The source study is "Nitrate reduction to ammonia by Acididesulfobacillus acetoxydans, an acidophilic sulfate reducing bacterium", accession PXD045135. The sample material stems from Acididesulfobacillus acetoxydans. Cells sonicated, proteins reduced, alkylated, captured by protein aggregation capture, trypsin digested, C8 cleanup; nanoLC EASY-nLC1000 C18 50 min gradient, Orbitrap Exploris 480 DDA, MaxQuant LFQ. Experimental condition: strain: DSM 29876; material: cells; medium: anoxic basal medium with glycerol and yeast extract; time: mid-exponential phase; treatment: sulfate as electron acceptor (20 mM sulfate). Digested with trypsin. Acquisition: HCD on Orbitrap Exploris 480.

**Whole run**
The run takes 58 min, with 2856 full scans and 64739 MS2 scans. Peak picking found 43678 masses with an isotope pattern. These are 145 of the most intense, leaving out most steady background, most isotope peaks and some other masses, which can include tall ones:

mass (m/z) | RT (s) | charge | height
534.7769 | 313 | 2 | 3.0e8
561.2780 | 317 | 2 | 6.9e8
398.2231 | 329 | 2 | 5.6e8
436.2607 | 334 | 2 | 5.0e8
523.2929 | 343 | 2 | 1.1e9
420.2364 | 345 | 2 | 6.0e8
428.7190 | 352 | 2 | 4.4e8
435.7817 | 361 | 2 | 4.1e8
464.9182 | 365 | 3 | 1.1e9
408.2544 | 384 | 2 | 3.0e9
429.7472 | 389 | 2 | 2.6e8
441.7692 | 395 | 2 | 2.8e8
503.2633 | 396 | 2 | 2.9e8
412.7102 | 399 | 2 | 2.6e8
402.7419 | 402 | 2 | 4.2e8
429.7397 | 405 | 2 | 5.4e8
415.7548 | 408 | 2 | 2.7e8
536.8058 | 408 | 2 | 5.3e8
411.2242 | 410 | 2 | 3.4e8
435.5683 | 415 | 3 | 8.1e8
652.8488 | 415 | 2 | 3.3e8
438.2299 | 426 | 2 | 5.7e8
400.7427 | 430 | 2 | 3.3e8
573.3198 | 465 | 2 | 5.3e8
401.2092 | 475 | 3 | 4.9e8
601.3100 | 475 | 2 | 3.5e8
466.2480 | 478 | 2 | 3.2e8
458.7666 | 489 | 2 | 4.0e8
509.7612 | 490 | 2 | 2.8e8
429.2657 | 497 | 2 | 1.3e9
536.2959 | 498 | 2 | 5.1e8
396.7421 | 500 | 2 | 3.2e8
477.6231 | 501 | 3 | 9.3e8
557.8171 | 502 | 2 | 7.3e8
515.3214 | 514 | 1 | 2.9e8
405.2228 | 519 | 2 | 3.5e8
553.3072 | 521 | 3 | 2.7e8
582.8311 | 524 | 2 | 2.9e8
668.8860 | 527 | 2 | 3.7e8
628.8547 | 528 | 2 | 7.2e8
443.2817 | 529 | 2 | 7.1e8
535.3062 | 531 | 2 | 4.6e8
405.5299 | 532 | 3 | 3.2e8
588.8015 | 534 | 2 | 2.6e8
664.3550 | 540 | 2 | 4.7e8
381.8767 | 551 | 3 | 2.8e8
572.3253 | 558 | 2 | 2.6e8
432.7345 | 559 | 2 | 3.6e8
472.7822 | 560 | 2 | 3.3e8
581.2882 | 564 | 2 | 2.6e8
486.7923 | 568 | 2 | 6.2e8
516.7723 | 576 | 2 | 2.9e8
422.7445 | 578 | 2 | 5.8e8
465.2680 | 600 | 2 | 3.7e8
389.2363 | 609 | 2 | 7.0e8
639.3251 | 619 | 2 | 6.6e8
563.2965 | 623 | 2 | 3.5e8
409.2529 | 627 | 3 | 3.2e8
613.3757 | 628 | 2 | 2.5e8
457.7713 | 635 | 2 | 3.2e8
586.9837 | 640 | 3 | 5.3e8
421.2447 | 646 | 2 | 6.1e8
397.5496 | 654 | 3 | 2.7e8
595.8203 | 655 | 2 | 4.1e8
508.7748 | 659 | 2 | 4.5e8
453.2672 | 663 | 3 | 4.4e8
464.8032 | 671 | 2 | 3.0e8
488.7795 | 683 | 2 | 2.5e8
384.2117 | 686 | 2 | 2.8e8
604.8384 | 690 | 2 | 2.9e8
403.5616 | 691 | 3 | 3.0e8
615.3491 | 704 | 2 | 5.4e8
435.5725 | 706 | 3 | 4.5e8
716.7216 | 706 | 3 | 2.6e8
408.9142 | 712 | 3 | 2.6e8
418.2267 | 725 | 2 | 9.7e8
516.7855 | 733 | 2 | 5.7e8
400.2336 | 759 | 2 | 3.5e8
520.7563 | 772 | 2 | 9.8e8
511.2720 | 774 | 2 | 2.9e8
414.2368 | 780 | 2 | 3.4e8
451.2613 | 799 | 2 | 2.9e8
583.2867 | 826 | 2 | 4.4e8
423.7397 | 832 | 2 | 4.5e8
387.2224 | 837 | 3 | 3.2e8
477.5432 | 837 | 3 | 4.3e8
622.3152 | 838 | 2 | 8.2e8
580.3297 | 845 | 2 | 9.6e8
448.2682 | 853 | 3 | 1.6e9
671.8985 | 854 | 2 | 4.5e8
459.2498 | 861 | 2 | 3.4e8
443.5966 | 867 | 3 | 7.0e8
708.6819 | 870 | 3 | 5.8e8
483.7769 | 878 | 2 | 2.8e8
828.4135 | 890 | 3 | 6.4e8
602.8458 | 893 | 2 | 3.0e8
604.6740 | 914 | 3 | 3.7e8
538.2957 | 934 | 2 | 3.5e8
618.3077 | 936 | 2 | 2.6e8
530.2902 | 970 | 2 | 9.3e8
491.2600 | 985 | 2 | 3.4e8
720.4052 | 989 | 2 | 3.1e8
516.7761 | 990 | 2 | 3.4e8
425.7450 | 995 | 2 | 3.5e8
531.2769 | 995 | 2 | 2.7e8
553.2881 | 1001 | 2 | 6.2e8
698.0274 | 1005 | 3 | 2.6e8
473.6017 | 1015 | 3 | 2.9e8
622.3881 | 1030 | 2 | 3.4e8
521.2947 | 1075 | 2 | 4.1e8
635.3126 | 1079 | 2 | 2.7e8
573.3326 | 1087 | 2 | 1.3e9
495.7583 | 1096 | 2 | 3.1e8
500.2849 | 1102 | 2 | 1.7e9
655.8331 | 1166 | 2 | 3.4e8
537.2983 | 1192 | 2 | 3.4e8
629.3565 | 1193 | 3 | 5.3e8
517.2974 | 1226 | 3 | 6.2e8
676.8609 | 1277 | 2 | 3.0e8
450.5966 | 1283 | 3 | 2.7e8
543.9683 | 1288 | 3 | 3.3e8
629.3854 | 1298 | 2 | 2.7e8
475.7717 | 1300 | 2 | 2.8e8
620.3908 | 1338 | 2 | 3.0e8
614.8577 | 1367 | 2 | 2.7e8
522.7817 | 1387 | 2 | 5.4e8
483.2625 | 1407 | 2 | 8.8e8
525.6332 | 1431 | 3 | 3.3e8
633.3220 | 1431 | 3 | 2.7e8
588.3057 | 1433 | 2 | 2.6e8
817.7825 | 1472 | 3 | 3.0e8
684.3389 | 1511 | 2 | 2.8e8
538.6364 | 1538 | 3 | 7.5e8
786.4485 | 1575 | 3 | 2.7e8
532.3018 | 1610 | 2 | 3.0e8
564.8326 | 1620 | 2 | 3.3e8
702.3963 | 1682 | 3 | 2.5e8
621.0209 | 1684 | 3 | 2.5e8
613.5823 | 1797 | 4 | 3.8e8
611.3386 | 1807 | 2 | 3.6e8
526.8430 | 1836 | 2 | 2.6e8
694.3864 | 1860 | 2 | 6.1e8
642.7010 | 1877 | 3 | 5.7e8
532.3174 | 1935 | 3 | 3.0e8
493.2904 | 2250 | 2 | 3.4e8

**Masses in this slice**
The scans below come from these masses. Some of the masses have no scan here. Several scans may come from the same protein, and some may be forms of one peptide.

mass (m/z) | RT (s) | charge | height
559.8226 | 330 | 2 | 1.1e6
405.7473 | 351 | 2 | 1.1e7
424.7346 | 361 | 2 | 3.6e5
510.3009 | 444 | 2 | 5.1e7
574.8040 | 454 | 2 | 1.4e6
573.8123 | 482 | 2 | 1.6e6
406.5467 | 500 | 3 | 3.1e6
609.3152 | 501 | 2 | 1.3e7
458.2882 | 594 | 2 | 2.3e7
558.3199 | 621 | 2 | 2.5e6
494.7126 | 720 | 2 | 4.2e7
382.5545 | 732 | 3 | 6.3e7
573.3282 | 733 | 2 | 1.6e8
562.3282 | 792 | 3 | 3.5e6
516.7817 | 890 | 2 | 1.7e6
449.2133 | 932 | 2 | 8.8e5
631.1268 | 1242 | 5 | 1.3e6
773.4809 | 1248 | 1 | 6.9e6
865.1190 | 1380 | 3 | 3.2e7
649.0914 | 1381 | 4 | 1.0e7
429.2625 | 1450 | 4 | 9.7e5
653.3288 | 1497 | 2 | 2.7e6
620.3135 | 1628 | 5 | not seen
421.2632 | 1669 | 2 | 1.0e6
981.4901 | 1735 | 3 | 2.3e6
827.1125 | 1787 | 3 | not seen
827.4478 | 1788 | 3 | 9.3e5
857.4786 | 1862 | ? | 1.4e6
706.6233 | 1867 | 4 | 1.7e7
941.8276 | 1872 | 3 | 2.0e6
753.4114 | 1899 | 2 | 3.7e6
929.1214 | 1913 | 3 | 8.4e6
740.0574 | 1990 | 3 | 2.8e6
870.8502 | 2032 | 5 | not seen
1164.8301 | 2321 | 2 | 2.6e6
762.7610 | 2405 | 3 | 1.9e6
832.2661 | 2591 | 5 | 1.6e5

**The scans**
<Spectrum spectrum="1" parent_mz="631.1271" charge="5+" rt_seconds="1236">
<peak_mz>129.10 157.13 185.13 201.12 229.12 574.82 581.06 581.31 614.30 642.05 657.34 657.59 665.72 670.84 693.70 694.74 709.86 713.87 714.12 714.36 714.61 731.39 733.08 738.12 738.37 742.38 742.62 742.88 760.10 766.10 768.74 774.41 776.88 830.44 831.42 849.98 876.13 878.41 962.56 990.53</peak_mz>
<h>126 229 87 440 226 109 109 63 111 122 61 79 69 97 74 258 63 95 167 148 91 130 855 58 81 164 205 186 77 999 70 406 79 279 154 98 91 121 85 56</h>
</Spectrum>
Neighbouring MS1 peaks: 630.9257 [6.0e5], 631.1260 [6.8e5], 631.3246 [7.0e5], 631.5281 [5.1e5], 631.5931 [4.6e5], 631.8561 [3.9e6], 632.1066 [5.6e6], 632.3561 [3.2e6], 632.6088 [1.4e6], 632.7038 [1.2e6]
Top hit: ALNPEHPVLRGTAQNPDIYFQGREASNR via the M+1 peak
Certainty: 0.55
Other possibilities: another sequence or form (0.45)
Annotation:
m/z 157.13: a2
m/z 185.13: b2
m/z 614.30: y10++
m/z 670.84: y11++
m/z 714.36: y6-H2O
m/z 776.88: y13++
m/z 830.44: y22+++
m/z 876.13: y23+++

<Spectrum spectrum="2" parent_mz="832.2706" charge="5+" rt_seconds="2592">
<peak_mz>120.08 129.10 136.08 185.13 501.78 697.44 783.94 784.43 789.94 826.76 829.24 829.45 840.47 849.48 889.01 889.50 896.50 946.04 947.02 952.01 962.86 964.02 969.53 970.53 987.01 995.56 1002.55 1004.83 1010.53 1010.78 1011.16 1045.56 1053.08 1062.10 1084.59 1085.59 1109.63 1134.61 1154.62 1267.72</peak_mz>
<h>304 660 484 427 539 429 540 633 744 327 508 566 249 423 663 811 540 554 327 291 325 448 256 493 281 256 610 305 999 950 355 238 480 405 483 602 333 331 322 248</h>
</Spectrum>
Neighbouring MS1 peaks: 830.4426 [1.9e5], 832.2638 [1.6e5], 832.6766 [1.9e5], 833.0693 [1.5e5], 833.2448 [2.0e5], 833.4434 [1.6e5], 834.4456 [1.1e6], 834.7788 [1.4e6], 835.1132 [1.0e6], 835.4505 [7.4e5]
Top hit: IAVLDRTKEPGSLGEPLYLDVVNVFYGRETKPVIVGGR
Certainty: 0.90
Annotation:
m/z 120.08: Imm-F
m/z 136.08: Imm-Y
m/z 185.13: b2
m/z 697.44: y7
m/z 783.94: b15++
m/z 784.43: b15++ isotope
m/z 789.94: y14++
m/z 889.01: b17++
m/z 896.50: y16++
m/z 946.04: y17++
m/z 970.53: b18++
m/z 995.56: y18++
m/z 1053.08: y19++
m/z 1084.59: b20++
m/z 1109.63: y20++
m/z 1267.72: b12

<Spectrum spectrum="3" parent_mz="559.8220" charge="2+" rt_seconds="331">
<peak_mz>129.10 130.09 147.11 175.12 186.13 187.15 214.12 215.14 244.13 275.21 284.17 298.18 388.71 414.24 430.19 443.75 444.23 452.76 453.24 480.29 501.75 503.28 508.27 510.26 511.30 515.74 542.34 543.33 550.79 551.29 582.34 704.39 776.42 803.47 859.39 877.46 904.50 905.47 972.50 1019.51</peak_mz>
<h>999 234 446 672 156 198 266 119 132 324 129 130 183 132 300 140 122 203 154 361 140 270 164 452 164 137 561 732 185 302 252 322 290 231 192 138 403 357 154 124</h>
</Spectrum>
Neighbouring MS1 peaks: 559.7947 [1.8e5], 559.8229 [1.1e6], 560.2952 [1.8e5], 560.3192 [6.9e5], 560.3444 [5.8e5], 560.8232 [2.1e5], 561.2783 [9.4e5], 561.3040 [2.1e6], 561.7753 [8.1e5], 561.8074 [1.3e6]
Top hit: LTTVSHPVHK
Certainty: 0.99
Annotation:
m/z 129.10: y1-H2O
m/z 130.09: y1-NH3
m/z 147.11: y1
m/z 187.15: a2
m/z 215.14: b2
m/z 284.17: y2
m/z 298.18: b3-H2O
m/z 443.75: y8-H2O++
m/z 452.76: y8++
m/z 480.29: y4
m/z 503.28: y9++
m/z 704.39: y6
m/z 803.47: y7
m/z 904.50: y8

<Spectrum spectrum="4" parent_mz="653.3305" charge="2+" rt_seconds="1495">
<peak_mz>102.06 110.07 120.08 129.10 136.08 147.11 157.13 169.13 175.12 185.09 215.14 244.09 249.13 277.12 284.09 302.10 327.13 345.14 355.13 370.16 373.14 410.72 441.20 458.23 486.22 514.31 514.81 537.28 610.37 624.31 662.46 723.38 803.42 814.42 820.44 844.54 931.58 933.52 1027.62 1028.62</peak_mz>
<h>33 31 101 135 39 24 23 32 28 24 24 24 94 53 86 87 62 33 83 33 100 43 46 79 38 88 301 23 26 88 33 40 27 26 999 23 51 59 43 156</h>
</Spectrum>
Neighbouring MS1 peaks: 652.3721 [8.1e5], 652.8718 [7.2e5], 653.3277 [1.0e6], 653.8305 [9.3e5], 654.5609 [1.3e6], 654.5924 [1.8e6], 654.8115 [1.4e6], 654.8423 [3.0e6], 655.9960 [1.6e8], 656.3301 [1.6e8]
Top hit: EGDALPVSAFSGR
Certainty: 0.99
Annotation:
m/z 102.06: a1
m/z 120.08: Imm-F
m/z 175.12: y1
m/z 244.09: int. GDA
m/z 284.09: b3-H2O
m/z 302.10: b3
m/z 345.14: a4
m/z 355.13: b4-H2O
m/z 373.14: b4
m/z 410.72: y8++
m/z 458.23: a5
m/z 486.22: b5
m/z 537.28: y5
m/z 624.31: y6
m/z 723.38: y7
m/z 803.42: y8-NH3
m/z 820.44: y8
m/z 933.52: y9

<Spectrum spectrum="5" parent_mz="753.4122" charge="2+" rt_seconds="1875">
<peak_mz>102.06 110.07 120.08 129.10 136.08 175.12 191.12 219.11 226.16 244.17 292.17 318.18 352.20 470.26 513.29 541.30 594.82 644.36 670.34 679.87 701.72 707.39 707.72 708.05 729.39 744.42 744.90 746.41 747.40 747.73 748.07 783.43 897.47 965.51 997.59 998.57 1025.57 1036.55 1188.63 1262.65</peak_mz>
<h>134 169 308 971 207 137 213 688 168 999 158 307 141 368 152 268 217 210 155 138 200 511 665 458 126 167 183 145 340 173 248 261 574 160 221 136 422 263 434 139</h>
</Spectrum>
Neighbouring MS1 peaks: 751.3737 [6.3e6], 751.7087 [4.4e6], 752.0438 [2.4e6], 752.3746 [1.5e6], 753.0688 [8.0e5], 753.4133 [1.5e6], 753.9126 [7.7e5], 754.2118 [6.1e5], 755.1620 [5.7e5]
Top hit: FAVYKNLEAPEPK
Certainty: 0.99
Annotation:
m/z 102.06: Imm-E
m/z 120.08: Imm-F
m/z 129.10: y1-H2O
m/z 136.08: Imm-Y
m/z 191.12: a2
m/z 219.11: b2
m/z 226.16: y2-H2O
m/z 244.17: y2
m/z 292.17: int. YK
m/z 318.18: b3
m/z 470.26: y4
m/z 513.29: y9++
m/z 541.30: y5
m/z 594.82: y10++
m/z 644.36: y11++
m/z 670.34: y6
m/z 679.87: y12++
m/z 744.90: parent-NH3++
m/z 783.43: y7
m/z 897.47: y8
m/z 965.51: b8
m/z 1025.57: y9
m/z 1036.55: b9
m/z 1188.63: y10
m/z 1262.65: b11

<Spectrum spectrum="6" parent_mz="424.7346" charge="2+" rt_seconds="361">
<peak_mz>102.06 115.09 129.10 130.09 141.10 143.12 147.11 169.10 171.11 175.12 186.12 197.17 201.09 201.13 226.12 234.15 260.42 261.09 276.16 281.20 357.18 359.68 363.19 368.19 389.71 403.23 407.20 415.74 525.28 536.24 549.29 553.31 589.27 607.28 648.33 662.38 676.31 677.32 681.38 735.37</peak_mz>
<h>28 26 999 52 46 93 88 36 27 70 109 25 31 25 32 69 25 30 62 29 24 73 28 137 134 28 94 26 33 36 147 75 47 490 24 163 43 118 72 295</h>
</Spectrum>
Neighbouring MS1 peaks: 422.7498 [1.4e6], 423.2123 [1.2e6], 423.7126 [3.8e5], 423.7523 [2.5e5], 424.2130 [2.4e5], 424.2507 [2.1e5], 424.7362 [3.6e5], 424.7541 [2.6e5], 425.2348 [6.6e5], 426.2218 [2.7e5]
Top hit: IKAEMEK
Certainty: 0.99
Annotation:
m/z 102.06: Imm-E
m/z 129.10: y1-H2O
m/z 130.09: y1-NH3
m/z 147.11: y1
m/z 276.16: y2
m/z 359.68: y6-NH3++
m/z 368.19: y6++
m/z 407.20: y3
m/z 536.24: y4
m/z 589.27: y5-H2O
m/z 607.28: y5
m/z 735.37: y6

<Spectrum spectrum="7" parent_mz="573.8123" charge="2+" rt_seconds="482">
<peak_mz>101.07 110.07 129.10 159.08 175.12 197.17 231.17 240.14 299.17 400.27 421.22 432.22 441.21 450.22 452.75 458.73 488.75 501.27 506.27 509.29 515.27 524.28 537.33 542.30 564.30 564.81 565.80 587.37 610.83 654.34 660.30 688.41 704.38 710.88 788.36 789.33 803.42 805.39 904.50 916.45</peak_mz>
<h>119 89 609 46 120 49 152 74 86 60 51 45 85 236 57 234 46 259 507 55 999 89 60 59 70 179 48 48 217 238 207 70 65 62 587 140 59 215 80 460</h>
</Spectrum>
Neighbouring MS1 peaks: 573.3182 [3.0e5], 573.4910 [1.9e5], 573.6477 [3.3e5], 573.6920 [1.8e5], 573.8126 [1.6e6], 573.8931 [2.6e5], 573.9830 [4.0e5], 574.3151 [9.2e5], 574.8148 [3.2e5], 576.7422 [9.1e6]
Top hit: TGSREEQKLV
Certainty: 0.99
Annotation:
m/z 101.07: Imm-Q
m/z 159.08: b2
m/z 231.17: y2
m/z 450.22: b8-NH3++
m/z 458.73: b8++
m/z 506.27: b9-H2O++
m/z 515.27: b9++
m/z 564.81: parent-H2O++
m/z 660.30: b6
m/z 788.36: b7
m/z 916.45: b8

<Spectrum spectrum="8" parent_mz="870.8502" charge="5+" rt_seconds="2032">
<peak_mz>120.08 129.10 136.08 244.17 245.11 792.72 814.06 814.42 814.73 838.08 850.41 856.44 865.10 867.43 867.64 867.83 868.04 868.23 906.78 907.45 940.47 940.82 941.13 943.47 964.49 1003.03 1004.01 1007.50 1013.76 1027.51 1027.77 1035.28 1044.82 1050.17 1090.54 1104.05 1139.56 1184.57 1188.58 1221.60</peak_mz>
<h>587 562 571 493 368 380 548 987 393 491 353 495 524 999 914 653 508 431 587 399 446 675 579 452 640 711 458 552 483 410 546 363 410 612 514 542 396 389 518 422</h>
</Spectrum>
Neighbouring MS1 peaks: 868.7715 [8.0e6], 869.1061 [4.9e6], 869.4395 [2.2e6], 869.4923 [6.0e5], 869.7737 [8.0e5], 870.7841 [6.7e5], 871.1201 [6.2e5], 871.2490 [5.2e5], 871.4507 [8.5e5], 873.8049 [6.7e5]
Top hit: RLTEDLQSFLQEATGSAKPGYVTIPIRDREPQAENHGPE
Certainty: 0.60
Other possibilities: another sequence or form (0.40)
Annotation:
m/z 120.08: Imm-F
m/z 136.08: Imm-Y
m/z 245.11: y2
m/z 856.44: b7
m/z 867.43: parent-NH3^5
m/z 867.64: parent-NH3^5 isotope
m/z 867.83: parent-NH3^5 2nd isotope
m/z 868.04: parent-NH3^5 3rd isotope
m/z 906.78: y25+++
m/z 940.47: y26+++
m/z 943.47: b8
m/z 1090.54: b9
m/z 1139.56: y20++

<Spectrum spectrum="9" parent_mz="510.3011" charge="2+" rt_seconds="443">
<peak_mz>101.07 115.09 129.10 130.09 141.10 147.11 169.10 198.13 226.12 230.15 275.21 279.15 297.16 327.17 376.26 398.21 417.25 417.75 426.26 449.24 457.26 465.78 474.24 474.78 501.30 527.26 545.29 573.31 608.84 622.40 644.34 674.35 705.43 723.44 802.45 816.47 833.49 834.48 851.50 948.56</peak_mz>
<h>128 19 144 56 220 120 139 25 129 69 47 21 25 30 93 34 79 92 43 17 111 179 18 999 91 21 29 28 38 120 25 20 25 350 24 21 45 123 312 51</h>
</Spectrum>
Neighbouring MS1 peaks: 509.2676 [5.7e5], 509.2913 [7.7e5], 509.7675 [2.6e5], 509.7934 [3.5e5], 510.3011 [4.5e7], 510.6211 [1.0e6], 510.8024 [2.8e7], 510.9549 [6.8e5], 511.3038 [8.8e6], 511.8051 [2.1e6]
Top hit: APQTFVTKK
Certainty: 0.99
Annotation:
m/z 101.07: Imm-Q
m/z 129.10: y1-H2O
m/z 130.09: y1-NH3
m/z 141.10: a2
m/z 147.11: y1
m/z 169.10: b2
m/z 198.13: int. PQ-CO
m/z 226.12: int. PQ
m/z 230.15: int. TK
m/z 275.21: y2
m/z 279.15: b3-H2O
m/z 297.16: b3
m/z 327.17: int. PQT
m/z 376.26: y3
m/z 398.21: b4
m/z 417.25: y7-H2O++
m/z 417.75: y7-NH3++
m/z 426.26: y7++
m/z 449.24: int. TFVT
m/z 465.78: y8-H2O++
m/z 474.24: int. PQTF
m/z 474.78: y8++
m/z 501.30: parent-H2O++
m/z 527.26: b5-H2O
m/z 573.31: int. PQTFV
m/z 622.40: y5
m/z 644.34: b6
m/z 674.35: int. PQTFVT
m/z 705.43: y6-H2O
m/z 723.44: y6
m/z 833.49: y7-H2O
m/z 834.48: y7-NH3
m/z 851.50: y7
m/z 948.56: y8

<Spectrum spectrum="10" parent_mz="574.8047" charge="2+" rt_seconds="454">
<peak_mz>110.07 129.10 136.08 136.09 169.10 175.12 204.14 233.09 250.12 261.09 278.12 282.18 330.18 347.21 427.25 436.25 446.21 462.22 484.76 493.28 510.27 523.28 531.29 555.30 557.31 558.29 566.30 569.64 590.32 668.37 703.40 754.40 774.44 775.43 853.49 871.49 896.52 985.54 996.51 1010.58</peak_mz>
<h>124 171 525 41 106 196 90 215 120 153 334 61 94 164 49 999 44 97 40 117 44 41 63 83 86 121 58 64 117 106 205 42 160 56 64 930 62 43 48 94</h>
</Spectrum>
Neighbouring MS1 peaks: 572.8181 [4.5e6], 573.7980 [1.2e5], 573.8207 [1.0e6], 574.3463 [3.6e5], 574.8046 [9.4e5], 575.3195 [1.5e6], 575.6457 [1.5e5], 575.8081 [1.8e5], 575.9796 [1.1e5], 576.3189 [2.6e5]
Top hit: YNPALKEEGK
Certainty: 0.99
Annotation:
m/z 129.10: y1-H2O
m/z 136.08: Imm-Y
m/z 169.10: int. PA
m/z 204.14: y2
m/z 250.12: a2
m/z 261.09: b2-NH3
m/z 278.12: b2
m/z 282.18: int. PAL
m/z 427.25: y8-H2O++
m/z 436.25: y8++
m/z 446.21: b4
m/z 462.22: y4
m/z 484.76: y9-NH3++
m/z 493.28: y9++
m/z 566.30: parent-NH3++
m/z 590.32: y5
m/z 668.37: int. PALKEE
m/z 703.40: y6
m/z 774.44: y7
m/z 853.49: y8-H2O
m/z 871.49: y8
m/z 985.54: y9

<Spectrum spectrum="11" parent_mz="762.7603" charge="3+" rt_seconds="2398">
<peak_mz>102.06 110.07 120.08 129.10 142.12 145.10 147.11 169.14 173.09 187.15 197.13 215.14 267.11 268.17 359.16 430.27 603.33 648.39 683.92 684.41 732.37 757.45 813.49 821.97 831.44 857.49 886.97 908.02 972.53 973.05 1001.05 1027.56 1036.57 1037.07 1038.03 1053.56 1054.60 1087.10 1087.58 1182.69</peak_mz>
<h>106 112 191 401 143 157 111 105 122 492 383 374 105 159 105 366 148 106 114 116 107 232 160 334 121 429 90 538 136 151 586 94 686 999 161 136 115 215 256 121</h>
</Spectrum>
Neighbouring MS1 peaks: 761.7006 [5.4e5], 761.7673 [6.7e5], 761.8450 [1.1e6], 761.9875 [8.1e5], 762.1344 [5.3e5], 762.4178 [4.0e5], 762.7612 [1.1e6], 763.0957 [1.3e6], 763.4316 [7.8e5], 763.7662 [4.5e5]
Top hit: LTAGETAEFALQQIRNLPSVK
Certainty: 0.99
Annotation:
m/z 102.06: Imm-E
m/z 120.08: Imm-F
m/z 129.10: y1-H2O
m/z 145.10: int. TA-CO
m/z 147.11: y1
m/z 173.09: int. TA
m/z 187.15: a2
m/z 197.13: b2-H2O
m/z 215.14: b2
m/z 268.17: b3-H2O
m/z 359.16: int. TAGE
m/z 430.27: y4
m/z 648.39: y11++
m/z 683.92: y12++
m/z 757.45: y13++
m/z 813.49: y7
m/z 821.97: y14++
m/z 857.49: y15++
m/z 908.02: y16++
m/z 972.53: y17++
m/z 1001.05: y18++
m/z 1027.56: y19-H2O++
m/z 1036.57: y19++
m/z 1037.07: y19++ isotope
m/z 1087.10: y20++
m/z 1182.69: y10

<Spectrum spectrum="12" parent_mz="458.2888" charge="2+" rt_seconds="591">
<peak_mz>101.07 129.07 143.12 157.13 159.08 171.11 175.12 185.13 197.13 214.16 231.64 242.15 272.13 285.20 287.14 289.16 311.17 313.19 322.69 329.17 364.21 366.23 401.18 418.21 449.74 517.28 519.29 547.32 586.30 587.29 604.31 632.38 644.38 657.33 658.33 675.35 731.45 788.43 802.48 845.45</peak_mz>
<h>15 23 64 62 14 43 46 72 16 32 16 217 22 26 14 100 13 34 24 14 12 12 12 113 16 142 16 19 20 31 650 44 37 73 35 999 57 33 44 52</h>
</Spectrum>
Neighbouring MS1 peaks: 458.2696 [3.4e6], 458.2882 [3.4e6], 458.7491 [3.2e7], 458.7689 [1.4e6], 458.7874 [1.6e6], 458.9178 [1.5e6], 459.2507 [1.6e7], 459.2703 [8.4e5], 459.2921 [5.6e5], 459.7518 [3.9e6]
Top hit: IAVLDRTK
Certainty: 0.90
Annotation:
m/z 157.13: a2
m/z 185.13: b2
m/z 366.23: y6++
m/z 519.29: y4
m/z 632.38: y5
m/z 731.45: y6
m/z 802.48: y7
Further peaks fit a co-eluting peptide: AGIASVENR, 2+, precursor 458.75. Ions: b2 129.07, y1 175.12, b3 242.15, y2 289.16, b4 313.19, y3 418.21, y4 517.28, y5 604.31, y6 675.35, y7 788.43, y8 845.45

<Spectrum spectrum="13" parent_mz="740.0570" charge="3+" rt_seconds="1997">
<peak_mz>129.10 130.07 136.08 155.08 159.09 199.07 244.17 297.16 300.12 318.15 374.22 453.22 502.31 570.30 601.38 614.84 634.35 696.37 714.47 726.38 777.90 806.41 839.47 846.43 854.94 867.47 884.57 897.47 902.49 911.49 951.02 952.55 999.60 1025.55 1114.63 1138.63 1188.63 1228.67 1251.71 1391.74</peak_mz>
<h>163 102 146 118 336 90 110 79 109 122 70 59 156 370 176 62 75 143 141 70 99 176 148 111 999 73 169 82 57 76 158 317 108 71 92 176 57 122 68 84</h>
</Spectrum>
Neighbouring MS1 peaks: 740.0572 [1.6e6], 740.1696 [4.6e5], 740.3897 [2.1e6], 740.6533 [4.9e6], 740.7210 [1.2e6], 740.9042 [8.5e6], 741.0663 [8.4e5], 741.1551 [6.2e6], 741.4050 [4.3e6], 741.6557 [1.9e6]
Relative to scan 5, this peptide measures about 712.34 Da heavier. The peaks in common include that scan's y2, y8, y9 and y10.
Top hit: DTTPAQVFAVYKNLEAPEPK
Certainty: 0.90
Annotation:
m/z 129.10: y1-H2O
m/z 136.08: Imm-Y
m/z 199.07: b2-H2O
m/z 244.17: y2
m/z 300.12: b3-H2O
m/z 634.35: y17+++
m/z 897.47: y8
m/z 902.49: y16++
m/z 951.02: y17++
m/z 1025.55: y9
m/z 1188.63: y10
Further peaks fit a co-eluting peptide: IKGTNPDLIWLPGYYNDDGLIVKQAR, 4+, precursor 740.65. Ions: y3 374.22, y4 502.31, y5 601.38, y6 714.47, b7 726.38, b8 839.47, y8 884.57, b9 952.55, y9 999.60, y10 1114.63, b10 1138.63, y11 1228.67, b11 1251.71, y12 1391.74

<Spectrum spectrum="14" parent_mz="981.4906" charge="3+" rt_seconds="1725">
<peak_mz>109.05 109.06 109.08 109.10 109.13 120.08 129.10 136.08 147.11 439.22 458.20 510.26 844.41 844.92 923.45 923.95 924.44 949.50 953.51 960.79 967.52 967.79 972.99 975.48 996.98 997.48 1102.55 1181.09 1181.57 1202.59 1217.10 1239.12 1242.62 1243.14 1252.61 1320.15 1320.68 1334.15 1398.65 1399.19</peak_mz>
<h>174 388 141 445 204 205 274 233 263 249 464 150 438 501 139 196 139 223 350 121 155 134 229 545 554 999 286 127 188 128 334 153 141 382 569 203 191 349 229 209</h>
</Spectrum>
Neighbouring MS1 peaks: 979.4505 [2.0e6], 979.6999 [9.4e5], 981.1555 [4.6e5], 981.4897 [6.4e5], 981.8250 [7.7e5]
Top hit: REGDALPVSAFSGREDGTFPLGTAAYEK via the M+1 peak
Certainty: 0.30
Other possibilities: another sequence or form (0.70)
Annotation:
m/z 120.08: Imm-F
m/z 129.10: y1-H2O
m/z 136.08: Imm-Y
m/z 147.11: y1
m/z 439.22: y3
m/z 458.20: b4
m/z 510.26: y4
m/z 844.41: b16++
m/z 844.92: b16++ isotope
m/z 923.45: b18++
m/z 923.95: b18++ isotope
m/z 949.50: y9
m/z 975.48: parent-NH3+++
m/z 996.98: b19++
m/z 997.48: b19++ isotope
m/z 1181.09: b23++
m/z 1242.62: y24++
m/z 1320.15: y26-NH3++

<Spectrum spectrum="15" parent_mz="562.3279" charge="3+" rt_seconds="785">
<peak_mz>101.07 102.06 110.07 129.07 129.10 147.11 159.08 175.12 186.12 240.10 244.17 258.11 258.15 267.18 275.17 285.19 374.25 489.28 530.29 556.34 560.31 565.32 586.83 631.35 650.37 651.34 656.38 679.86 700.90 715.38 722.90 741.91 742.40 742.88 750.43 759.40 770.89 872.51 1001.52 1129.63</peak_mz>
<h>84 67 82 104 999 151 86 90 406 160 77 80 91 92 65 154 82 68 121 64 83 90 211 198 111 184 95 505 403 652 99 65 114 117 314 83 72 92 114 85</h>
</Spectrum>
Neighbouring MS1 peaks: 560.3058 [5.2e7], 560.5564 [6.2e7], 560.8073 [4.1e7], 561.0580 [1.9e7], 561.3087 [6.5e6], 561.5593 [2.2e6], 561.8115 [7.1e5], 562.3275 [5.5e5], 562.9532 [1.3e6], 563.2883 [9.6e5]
Top hit: GKVTGIKELQAADVQK
Certainty: 0.99
Annotation:
m/z 101.07: Imm-Q
m/z 102.06: Imm-E
m/z 129.10: y1-H2O
m/z 147.11: y1
m/z 159.08: int. TG
m/z 186.12: b2
m/z 258.11: int. AAD
m/z 258.15: y2-NH3
m/z 267.18: b3-H2O
m/z 275.17: y2
m/z 285.19: b3
m/z 374.25: y3
m/z 560.31: y5
m/z 565.32: y10++
m/z 631.35: y6
m/z 650.37: y12++
m/z 656.38: b13++
m/z 700.90: y13++
m/z 741.91: y14-NH3++
m/z 750.43: y14++
m/z 759.40: y7
m/z 1001.52: y9
m/z 1129.63: y10

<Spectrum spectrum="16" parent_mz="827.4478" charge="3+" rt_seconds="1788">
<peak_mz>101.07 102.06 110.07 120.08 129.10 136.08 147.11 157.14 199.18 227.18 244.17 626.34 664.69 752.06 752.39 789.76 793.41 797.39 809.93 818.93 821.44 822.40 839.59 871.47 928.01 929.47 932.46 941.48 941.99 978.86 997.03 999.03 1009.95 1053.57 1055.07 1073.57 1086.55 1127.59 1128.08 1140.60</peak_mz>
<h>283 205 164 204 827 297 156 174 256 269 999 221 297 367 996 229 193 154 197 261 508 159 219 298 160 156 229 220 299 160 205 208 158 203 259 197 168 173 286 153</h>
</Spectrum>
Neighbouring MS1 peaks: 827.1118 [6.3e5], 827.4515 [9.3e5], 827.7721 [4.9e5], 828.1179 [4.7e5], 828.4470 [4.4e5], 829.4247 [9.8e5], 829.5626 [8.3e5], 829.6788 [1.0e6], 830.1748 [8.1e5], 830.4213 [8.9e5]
Top hit: LLFDHIDGGAGEDATQ[Deamidated]KILLQPK
Certainty: 0.75
Other possibilities: another sequence or form (0.25)
Annotation:
m/z 101.07: Imm-Q
m/z 102.06: Imm-E
m/z 110.07: Imm-H
m/z 120.08: Imm-F
m/z 129.10: y1-H2O
m/z 147.11: y1
m/z 199.18: a2
m/z 227.18: b2
m/z 244.17: y2
m/z 626.34: b5
m/z 752.06: y21+++
m/z 789.76: y22+++
m/z 821.44: parent-H2O+++
m/z 839.59: y7
m/z 871.47: y17++
m/z 928.01: y18++
m/z 941.99: b18++
m/z 1055.07: b20++
m/z 1127.59: y21++
m/z 1128.08: y21++ isotope

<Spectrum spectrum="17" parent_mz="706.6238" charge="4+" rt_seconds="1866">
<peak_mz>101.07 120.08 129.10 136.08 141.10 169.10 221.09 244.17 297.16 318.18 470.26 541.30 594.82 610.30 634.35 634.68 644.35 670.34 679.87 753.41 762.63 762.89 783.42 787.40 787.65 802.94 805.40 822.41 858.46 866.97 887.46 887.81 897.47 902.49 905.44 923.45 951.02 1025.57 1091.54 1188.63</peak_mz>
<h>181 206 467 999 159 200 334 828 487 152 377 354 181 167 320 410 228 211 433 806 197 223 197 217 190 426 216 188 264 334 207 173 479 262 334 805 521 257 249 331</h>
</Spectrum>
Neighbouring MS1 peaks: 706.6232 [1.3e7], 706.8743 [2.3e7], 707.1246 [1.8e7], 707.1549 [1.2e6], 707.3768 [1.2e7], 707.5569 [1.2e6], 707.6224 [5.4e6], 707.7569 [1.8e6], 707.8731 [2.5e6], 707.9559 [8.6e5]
Compared with scan 13, this peptide measures about 605.32 Da heavier. The peaks in common include that scan's y2, y8, y9, y10, y16++, y17++ and y17+++.
Top hit: YGLGSKDTTPAQVFAVYKNLEAPEPK
Certainty: 0.99
Annotation:
m/z 101.07: Imm-Q
m/z 120.08: Imm-F
m/z 129.10: y1-H2O
m/z 136.08: Imm-Y
m/z 141.10: int. PA-CO
m/z 169.10: int. PA
m/z 221.09: b2
m/z 244.17: y2
m/z 297.16: int. PAQ
m/z 318.18: int. VFA
m/z 470.26: y4
m/z 541.30: y5
m/z 594.82: y10++
m/z 610.30: b12++
m/z 634.35: y17+++
m/z 634.68: y17+++ isotope
m/z 644.35: y11++
m/z 670.34: y6
m/z 679.87: y12++
m/z 753.41: y13++
m/z 783.42: y7
m/z 802.94: y14++
m/z 822.41: b8
m/z 858.46: y15-NH3++
m/z 866.97: y15++
m/z 897.47: y8
m/z 902.49: y16++
m/z 905.44: b9-H2O
m/z 923.45: b9
m/z 951.02: y17++
m/z 1025.57: y9
m/z 1091.54: b11
m/z 1188.63: y10

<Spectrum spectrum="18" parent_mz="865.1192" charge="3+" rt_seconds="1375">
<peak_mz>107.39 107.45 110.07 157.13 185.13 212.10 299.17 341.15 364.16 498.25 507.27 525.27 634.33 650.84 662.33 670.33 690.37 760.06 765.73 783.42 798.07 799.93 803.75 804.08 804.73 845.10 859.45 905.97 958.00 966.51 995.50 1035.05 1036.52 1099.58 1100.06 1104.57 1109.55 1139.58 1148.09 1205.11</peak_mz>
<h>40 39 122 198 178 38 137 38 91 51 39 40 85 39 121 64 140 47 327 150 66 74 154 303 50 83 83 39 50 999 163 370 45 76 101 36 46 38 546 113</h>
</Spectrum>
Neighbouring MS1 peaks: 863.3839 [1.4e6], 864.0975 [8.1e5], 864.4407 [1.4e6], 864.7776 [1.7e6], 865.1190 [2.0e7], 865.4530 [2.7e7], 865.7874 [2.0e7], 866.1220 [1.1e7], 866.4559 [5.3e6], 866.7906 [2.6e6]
Top hit: ALNPEHPVLRGTAQNPDIYFQGR
Certainty: 0.90
Annotation:
m/z 110.07: Imm-H
m/z 157.13: a2
m/z 185.13: b2
m/z 212.10: int. NP
m/z 299.17: b3
m/z 341.15: int. NPE
m/z 364.16: int. PEH
m/z 498.25: y8++
m/z 507.27: y4
m/z 525.27: b5
m/z 634.33: a6
m/z 662.33: b6
m/z 670.33: y5
m/z 765.73: y20+++
m/z 783.42: y6
m/z 799.93: b15++
m/z 859.45: parent-NH3+++
m/z 905.97: b17++
m/z 958.00: y17-NH3++
m/z 966.51: y17++
m/z 995.50: y8
m/z 1035.05: y18++
m/z 1109.55: y9
m/z 1139.58: y20-NH3++
m/z 1148.09: y20++
m/z 1205.11: y21++

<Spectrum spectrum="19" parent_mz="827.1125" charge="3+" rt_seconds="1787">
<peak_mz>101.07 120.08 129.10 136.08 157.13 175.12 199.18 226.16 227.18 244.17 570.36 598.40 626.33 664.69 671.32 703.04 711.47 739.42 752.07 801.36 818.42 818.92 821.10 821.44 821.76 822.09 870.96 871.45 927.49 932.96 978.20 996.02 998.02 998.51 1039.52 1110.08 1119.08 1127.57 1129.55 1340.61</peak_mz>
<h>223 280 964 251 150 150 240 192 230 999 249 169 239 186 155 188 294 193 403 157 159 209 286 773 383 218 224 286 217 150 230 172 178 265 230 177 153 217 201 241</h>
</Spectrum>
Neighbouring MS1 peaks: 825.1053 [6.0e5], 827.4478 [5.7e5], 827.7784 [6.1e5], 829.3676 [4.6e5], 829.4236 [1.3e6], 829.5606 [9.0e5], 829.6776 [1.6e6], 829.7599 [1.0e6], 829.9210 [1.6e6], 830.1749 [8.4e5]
Top hit: LLFDHIDGGAGEDATQKILLQPK
Certainty: 0.90
Annotation:
m/z 101.07: Imm-Q
m/z 120.08: Imm-F
m/z 129.10: y1-H2O
m/z 199.18: a2
m/z 226.16: y2-H2O
m/z 227.18: b2
m/z 244.17: y2
m/z 570.36: y10++
m/z 598.40: y5
m/z 626.33: b5
m/z 711.47: y6
m/z 739.42: b6
m/z 821.10: parent-H2O+++
m/z 821.44: parent-NH3+++
m/z 870.96: y17++
m/z 927.49: y18++
m/z 932.96: b18-NH3++
m/z 996.02: y19++
m/z 998.02: b19++
m/z 998.51: b19++ isotope
m/z 1039.52: b10
m/z 1110.08: b21-NH3++
m/z 1340.61: b13

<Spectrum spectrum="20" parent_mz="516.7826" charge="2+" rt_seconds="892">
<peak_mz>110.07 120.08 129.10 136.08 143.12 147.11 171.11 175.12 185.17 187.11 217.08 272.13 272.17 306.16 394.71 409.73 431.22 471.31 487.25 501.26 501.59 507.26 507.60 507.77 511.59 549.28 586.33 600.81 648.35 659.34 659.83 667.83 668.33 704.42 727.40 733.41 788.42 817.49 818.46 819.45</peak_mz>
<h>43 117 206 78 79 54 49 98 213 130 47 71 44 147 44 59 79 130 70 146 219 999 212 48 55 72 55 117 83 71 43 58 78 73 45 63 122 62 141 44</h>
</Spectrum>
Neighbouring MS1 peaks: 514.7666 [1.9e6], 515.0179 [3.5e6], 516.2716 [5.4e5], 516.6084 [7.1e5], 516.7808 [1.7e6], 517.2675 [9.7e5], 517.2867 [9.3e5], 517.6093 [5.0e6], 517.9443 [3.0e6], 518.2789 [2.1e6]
Top hit: DVGLVKDMR
Certainty: 0.99
Annotation:
m/z 175.12: y1
m/z 187.11: a2
m/z 272.13: b3
m/z 306.16: y2
m/z 409.73: y7++
m/z 507.77: parent-H2O++
m/z 549.28: y4
m/z 648.35: y5
m/z 727.40: b7
m/z 818.46: y7

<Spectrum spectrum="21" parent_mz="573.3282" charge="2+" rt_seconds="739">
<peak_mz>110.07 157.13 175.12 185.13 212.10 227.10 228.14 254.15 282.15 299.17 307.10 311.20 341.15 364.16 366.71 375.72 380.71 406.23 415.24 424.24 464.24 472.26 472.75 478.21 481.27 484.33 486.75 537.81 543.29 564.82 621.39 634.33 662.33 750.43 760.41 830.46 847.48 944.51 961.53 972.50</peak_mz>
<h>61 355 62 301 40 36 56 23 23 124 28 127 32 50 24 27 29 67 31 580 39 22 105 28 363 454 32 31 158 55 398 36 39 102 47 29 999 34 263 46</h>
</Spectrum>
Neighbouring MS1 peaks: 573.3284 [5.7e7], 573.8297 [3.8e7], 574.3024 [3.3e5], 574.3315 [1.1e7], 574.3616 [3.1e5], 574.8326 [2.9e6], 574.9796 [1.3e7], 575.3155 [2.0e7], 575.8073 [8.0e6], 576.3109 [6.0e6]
Compared with scan 18, this peptide measures about 1447.69 Da lighter. Recurring here: scan 18's b2, b3 and b6. Moved by the same mass, divided by the ion's charge: scan 18's y18++ to 311.20 (y5++ here), y20++ to 424.24 (y7++ here), y21++ to 481.27 (y8++ here).
Top hit: ALNPEHPVLR
Certainty: 0.99
Annotation:
m/z 110.07: Imm-H
m/z 157.13: a2
m/z 175.12: y1
m/z 185.13: b2
m/z 212.10: int. NP
m/z 227.10: int. PE
m/z 228.14: int. LN
m/z 282.15: b3-NH3
m/z 299.17: b3
m/z 311.20: y5++
m/z 341.15: int. NPE
m/z 364.16: int. PEH
m/z 366.71: y6-H2O++
m/z 375.72: y6++
m/z 415.24: y7-H2O++
m/z 424.24: y7++
m/z 472.26: y8-H2O++
m/z 472.75: y8-NH3++
m/z 478.21: int. NPEH
m/z 481.27: y8++
m/z 484.33: y4
m/z 537.81: y9++
m/z 564.82: parent-NH3++
m/z 621.39: y5
m/z 634.33: a6
m/z 662.33: b6
m/z 750.43: y6
m/z 830.46: y7-NH3
m/z 847.48: y7
m/z 944.51: y8-NH3
m/z 961.53: y8

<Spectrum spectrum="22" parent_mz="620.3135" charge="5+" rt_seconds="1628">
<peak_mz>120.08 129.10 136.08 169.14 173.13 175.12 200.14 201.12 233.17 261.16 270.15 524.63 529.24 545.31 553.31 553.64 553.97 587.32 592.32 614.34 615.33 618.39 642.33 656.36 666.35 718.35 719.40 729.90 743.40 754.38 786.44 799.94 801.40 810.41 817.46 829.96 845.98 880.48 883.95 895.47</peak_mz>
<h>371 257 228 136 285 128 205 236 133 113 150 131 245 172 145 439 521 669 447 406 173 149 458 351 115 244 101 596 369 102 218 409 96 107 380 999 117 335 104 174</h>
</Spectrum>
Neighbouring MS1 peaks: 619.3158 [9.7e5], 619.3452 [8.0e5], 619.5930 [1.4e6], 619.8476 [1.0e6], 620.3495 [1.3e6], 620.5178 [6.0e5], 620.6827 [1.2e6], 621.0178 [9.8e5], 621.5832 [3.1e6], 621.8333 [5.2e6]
Top hit: REGDALPVSAFSGREDGTFPLGTAAYEKR
Certainty: 0.60
Other possibilities: another sequence or form (0.40)
Annotation:
m/z 120.08: Imm-F
m/z 136.08: Imm-Y
m/z 175.12: y1
m/z 529.24: b5
m/z 553.31: y10++
m/z 642.33: b6
m/z 666.35: y5
m/z 719.40: y6-H2O
m/z 754.38: y14-H2O++
m/z 895.47: y8

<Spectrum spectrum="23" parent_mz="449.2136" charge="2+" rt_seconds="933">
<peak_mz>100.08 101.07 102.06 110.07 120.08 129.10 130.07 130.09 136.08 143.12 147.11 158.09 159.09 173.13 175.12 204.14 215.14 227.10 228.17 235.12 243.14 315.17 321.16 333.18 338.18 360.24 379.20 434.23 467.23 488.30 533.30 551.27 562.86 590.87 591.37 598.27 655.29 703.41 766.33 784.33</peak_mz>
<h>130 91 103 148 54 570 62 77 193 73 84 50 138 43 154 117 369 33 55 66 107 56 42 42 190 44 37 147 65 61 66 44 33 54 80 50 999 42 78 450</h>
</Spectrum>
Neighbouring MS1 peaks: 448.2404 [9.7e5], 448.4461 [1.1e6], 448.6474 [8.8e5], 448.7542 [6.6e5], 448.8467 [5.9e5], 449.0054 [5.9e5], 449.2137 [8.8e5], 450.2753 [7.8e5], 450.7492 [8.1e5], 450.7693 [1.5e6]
Top hit: LEGMEYR
Certainty: 0.99
Annotation:
m/z 102.06: Imm-E
m/z 136.08: Imm-Y
m/z 158.09: y1-NH3
m/z 175.12: y1
m/z 215.14: a2
m/z 243.14: b2
m/z 321.16: y2-NH3
m/z 338.18: y2
m/z 467.23: y3
m/z 598.27: y4
m/z 655.29: y5
m/z 784.33: y6

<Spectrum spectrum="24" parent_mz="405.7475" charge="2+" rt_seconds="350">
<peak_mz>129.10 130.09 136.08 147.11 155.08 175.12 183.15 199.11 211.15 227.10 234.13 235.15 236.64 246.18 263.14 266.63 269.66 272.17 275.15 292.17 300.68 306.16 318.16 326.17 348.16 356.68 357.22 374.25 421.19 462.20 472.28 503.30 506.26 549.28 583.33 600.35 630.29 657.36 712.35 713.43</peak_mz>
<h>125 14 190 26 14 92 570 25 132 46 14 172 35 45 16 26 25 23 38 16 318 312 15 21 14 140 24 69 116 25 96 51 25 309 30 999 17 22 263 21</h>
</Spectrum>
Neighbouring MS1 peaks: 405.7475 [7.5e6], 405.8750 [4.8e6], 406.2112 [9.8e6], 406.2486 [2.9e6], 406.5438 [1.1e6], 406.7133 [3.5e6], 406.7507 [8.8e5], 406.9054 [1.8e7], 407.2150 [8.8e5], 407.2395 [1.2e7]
Top hit: PIPEAKR
Certainty: 0.98
Annotation:
m/z 175.12: y1
m/z 183.15: a2
m/z 199.11: int. PE-CO
m/z 211.15: b2
m/z 227.10: int. PE
m/z 292.17: y5-NH3++
m/z 300.68: y5++
m/z 357.22: y6++
m/z 374.25: y3
m/z 503.30: y4
m/z 583.33: y5-NH3
m/z 600.35: y5
m/z 713.43: y6
Further peaks fit a co-eluting peptide: M[Oxidation]EKGPANPEVK, 3+, precursor 405.87. Ions: y1 147.11, y2 246.18, b4 462.20, y4 472.28, b6 630.29, y6 657.36

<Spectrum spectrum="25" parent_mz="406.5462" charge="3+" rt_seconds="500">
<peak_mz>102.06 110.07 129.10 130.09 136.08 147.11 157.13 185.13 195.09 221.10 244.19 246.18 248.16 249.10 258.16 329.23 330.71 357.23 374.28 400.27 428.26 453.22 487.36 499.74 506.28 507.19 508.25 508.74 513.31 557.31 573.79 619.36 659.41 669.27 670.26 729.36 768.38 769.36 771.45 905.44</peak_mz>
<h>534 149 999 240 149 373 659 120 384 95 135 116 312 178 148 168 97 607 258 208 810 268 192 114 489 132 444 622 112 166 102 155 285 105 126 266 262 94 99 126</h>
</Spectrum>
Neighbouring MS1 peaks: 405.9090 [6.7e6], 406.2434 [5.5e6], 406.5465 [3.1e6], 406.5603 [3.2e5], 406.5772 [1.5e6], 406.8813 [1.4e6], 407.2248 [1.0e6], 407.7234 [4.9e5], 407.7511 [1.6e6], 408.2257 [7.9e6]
Top hit: ALQHEEYVTK
Certainty: 0.99
Annotation:
m/z 102.06: Imm-E
m/z 110.07: Imm-H
m/z 129.10: y1-H2O
m/z 130.09: y1-NH3
m/z 136.08: Imm-Y
m/z 147.11: y1
m/z 157.13: a2
m/z 185.13: b2
m/z 248.16: y2
m/z 453.22: y7++
m/z 508.25: y8-H2O++
m/z 508.74: y8-NH3++
m/z 573.79: y9++
m/z 768.38: y6
m/z 905.44: y7

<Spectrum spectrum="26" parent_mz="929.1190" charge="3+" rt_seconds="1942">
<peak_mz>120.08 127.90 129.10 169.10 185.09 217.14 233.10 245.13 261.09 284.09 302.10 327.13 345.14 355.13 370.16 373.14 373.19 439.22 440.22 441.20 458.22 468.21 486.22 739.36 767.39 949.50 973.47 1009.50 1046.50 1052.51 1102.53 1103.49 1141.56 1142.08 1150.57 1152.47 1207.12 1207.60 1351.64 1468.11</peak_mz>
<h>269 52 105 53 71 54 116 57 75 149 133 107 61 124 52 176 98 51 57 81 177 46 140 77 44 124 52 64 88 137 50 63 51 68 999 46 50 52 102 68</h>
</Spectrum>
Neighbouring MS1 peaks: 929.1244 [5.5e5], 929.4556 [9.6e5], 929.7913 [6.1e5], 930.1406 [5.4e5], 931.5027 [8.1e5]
Compared with scan 4, this peptide measures about 1479.69 Da heavier. Shared peaks include scan 4's b3, b4 and b5. Moved by the same mass, divided by the ion's charge: scan 4's y8++ to 1150.57 (y22++ here).
Top hit: EGDALPVSAFSGREDGTFPLGTAAYEK
Certainty: 0.90
Annotation:
m/z 120.08: Imm-F
m/z 129.10: y1-H2O
m/z 217.14: int. FP-CO
m/z 245.13: int. FP
m/z 284.09: b3-H2O
m/z 302.10: b3
m/z 345.14: a4
m/z 355.13: b4-H2O
m/z 373.14: b4
m/z 439.22: y3
m/z 458.22: a5
m/z 468.21: b5-H2O
m/z 486.22: b5
m/z 739.36: y7
m/z 949.50: y9
m/z 973.47: y18++
m/z 1052.51: b21++
m/z 1141.56: y22-H2O++
m/z 1150.57: y22++
m/z 1207.12: y23++

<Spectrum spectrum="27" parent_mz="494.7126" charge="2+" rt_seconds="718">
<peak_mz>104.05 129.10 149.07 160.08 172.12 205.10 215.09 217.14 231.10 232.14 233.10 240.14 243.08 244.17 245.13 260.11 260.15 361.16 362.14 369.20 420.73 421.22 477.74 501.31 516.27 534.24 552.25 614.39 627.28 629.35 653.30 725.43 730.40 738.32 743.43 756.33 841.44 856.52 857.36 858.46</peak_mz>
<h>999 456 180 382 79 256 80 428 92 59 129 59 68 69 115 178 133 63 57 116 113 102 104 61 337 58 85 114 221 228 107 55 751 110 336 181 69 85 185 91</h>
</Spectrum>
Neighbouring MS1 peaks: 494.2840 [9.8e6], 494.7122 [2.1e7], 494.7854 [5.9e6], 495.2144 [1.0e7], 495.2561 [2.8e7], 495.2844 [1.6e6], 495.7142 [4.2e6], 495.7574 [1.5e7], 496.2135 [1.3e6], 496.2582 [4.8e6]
Top hit: MTEMKYGE
Certainty: 0.90
Annotation:
m/z 104.05: Imm-M
m/z 205.10: a2
m/z 215.09: b2-H2O
m/z 233.10: b2
m/z 362.14: b3
m/z 552.25: int. EMKY
m/z 627.28: y5
m/z 738.32: y6-H2O
m/z 756.33: y6
Further peaks fit a co-eluting peptide: MLEIEKPK, 2+, precursor 494.28. Ions: y2 244.17, b2 245.13, y4 501.31, y5 614.39, y6 743.43, y7 856.52

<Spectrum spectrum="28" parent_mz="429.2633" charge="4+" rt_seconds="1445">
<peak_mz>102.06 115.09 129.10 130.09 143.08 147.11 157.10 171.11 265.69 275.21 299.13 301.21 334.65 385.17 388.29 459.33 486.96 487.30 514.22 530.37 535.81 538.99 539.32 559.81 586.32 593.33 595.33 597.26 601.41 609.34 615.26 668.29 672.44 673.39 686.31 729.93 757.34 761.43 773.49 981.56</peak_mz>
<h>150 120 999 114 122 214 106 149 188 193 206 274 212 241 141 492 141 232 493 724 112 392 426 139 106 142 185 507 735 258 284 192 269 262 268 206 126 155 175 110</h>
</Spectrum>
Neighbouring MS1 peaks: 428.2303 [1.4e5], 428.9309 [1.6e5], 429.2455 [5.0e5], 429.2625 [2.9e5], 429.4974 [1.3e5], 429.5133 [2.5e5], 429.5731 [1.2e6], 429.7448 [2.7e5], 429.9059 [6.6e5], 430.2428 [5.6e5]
Top hit: VGVLKVHLYRPFSAK
Certainty: 0.99
Annotation:
m/z 129.10: a2
m/z 130.09: y1-NH3
m/z 147.11: y1
m/z 157.10: b2
m/z 486.96: y12+++
m/z 487.30: y12+++ isotope
m/z 538.99: y14+++
m/z 539.32: y14+++ isotope
m/z 559.81: y9++
m/z 609.34: y10++
m/z 673.39: y11++
m/z 729.93: y12++
m/z 981.56: y8

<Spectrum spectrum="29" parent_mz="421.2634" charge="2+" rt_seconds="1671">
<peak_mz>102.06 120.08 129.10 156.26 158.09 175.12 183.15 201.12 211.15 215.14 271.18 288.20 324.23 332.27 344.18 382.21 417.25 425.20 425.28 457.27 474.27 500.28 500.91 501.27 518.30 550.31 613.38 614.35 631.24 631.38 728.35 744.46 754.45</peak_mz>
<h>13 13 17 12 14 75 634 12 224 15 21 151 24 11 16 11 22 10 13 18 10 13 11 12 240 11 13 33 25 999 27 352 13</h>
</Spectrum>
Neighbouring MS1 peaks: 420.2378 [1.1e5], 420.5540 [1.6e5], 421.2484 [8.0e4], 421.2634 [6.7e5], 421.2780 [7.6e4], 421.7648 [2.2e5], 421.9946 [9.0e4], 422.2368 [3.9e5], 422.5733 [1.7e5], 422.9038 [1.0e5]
Top hit: PILTELR
Certainty: 0.99
Annotation:
m/z 102.06: Imm-E
m/z 158.09: y1-NH3
m/z 175.12: y1
m/z 183.15: a2
m/z 211.15: b2
m/z 215.14: int. LT
m/z 271.18: y2-NH3
m/z 288.20: y2
m/z 324.23: b3
m/z 344.18: int. LTE
m/z 417.25: y3
m/z 425.28: b4
m/z 457.27: int. ILTE
m/z 500.28: y4-H2O
m/z 501.27: y4-NH3
m/z 518.30: y4
m/z 613.38: y5-H2O
m/z 614.35: y5-NH3
m/z 631.38: y5
m/z 744.46: y6

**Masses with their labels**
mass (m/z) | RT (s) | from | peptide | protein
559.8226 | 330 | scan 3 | LTTVSHPVHK | HTH-type transcriptional repressor PurR (A0A8S0WXG1)
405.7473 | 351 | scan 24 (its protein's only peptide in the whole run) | PIPEAKR | Endonuclease, Uma2 (Restriction endonuclease fold) (A0A8S0W8B9) (rests on one peptide)
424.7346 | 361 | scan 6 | IKAEMEK | M20/DapE protein YgeY (A0A8S0W5B2)
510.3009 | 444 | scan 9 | APQTFVTKK | Pyruvate:ferredoxin oxidoreductase (A0A8S0XVN2)
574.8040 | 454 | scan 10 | YNPALKEEGK | Pyruvate:ferredoxin oxidoreductase (A0A8S0XVN2)
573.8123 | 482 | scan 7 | TGSREEQKLV | HTH ArsR-type DNA-binding domain protein (A0A8S0WG07)
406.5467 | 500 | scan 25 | ALQHEEYVTK | Ferritin (A0A8S0W638)
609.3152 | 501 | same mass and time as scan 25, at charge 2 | ALQHEEYVTK | Ferritin (A0A8S0W638)
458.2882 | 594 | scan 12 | IAVLDRTK | Pyruvate:ferredoxin oxidoreductase (A0A8S0XVN2)
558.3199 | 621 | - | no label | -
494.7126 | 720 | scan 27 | MTEMKYGE | Pyruvate:ferredoxin oxidoreductase (A0A8S0XVN2)
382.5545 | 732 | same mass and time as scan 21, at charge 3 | ALNPEHPVLR | Pyruvate:ferredoxin oxidoreductase (A0A8S0XVN2)
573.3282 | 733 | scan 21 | ALNPEHPVLR | Pyruvate:ferredoxin oxidoreductase (A0A8S0XVN2)
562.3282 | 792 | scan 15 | GKVTGIKELQAADVQK | Cytochrome d ubiquinol oxidase subunit 1 (A0A8S0WGT6)
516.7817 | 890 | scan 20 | DVGLVKDMR | HTH ArsR-type DNA-binding domain protein (A0A8S0WG07)
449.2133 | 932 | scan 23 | LEGMEYR | Pyruvate:ferredoxin oxidoreductase (A0A8S0XVN2)
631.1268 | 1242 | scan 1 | ALNPEHPVLRGTAQNPDIYFQGREASNR via the M+1 peak (uncertain) | Pyruvate:ferredoxin oxidoreductase (A0A8S0XVN2), if the peptide is right
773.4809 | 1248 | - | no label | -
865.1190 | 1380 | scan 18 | ALNPEHPVLRGTAQNPDIYFQGR | Pyruvate:ferredoxin oxidoreductase (A0A8S0XVN2)
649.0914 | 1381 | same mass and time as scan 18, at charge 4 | ALNPEHPVLRGTAQNPDIYFQGR | Pyruvate:ferredoxin oxidoreductase (A0A8S0XVN2)
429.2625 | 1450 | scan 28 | VGVLKVHLYRPFSAK | Pyruvate:ferredoxin oxidoreductase (A0A8S0XVN2)
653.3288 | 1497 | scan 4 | EGDALPVSAFSGR | Pyruvate:ferredoxin oxidoreductase (A0A8S0XVN2)
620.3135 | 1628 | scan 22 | REGDALPVSAFSGREDGTFPLGTAAYEKR (uncertain) | Pyruvate:ferredoxin oxidoreductase (A0A8S0XVN2), if the peptide is right
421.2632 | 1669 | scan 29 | PILTELR | M20/DapE protein YgeY (A0A8S0W5B2)
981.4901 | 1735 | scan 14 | REGDALPVSAFSGREDGTFPLGTAAYEK via the M+1 peak (only a guess) | Pyruvate:ferredoxin oxidoreductase (A0A8S0XVN2), if the peptide is right
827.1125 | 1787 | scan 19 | LLFDHIDGGAGEDATQKILLQPK | HTH-type transcriptional repressor PurR (A0A8S0WXG1)
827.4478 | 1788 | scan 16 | LLFDHIDGGAGEDATQ[Deamidated]KILLQPK (uncertain) | HTH-type transcriptional repressor PurR (A0A8S0WXG1), if the peptide is right
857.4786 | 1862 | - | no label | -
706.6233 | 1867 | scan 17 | YGLGSKDTTPAQVFAVYKNLEAPEPK | Pyruvate:ferredoxin oxidoreductase (A0A8S0XVN2)
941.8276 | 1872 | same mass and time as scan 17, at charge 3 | YGLGSKDTTPAQVFAVYKNLEAPEPK | Pyruvate:ferredoxin oxidoreductase (A0A8S0XVN2)
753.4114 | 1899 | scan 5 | FAVYKNLEAPEPK | Pyruvate:ferredoxin oxidoreductase (A0A8S0XVN2)
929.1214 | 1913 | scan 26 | EGDALPVSAFSGREDGTFPLGTAAYEK | Pyruvate:ferredoxin oxidoreductase (A0A8S0XVN2)
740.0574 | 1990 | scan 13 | DTTPAQVFAVYKNLEAPEPK | Pyruvate:ferredoxin oxidoreductase (A0A8S0XVN2)
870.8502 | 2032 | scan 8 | RLTEDLQSFLQEATGSAKPGYVTIPIRDREPQAENHGPE (uncertain) | YtxH-like protein (A0A8S0XV74), if the peptide is right
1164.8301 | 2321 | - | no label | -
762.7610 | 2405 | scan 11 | LTAGETAEFALQQIRNLPSVK | M20/DapE protein YgeY (A0A8S0W5B2)
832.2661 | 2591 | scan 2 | IAVLDRTKEPGSLGEPLYLDVVNVFYGRETKPVIVGGR | Pyruvate:ferredoxin oxidoreductase (A0A8S0XVN2)

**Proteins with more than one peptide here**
- Scans 2, 4, 5, 9, 10, 12, 13, 17, 18, 21, 23, 26, 27 and 28: 14 peptides of Pyruvate:ferredoxin oxidoreductase (DEACI_1060, A0A8S0XVN2). These scans cover residues 207-229, 297-311, 324-387, 650-676, 719-727, 733-739, 1106-1115 and 1171-1178 of its 1178 residues. Scans 1, 14 and 22 may belong here too.
- Scans 3 and 19: 2 peptides of HTH-type transcriptional repressor PurR (DEACI_1594, A0A8S0WXG1). These scans cover residues 285-294 and 302-324 of its 342 residues. Scan 16 may belong here too.
- Scans 6, 11 and 29: 3 peptides of M20/DapE protein YgeY (DEACI_0290, A0A8S0W5B2). These scans cover residues 41-47, 212-218 and 262-282 of its 414 residues.
- Scans 7 and 20: 2 peptides of HTH ArsR-type DNA-binding domain protein (DEACI_0593, A0A8S0WG07). These scans cover residues 64-72 and 125-134 of its 134 residues.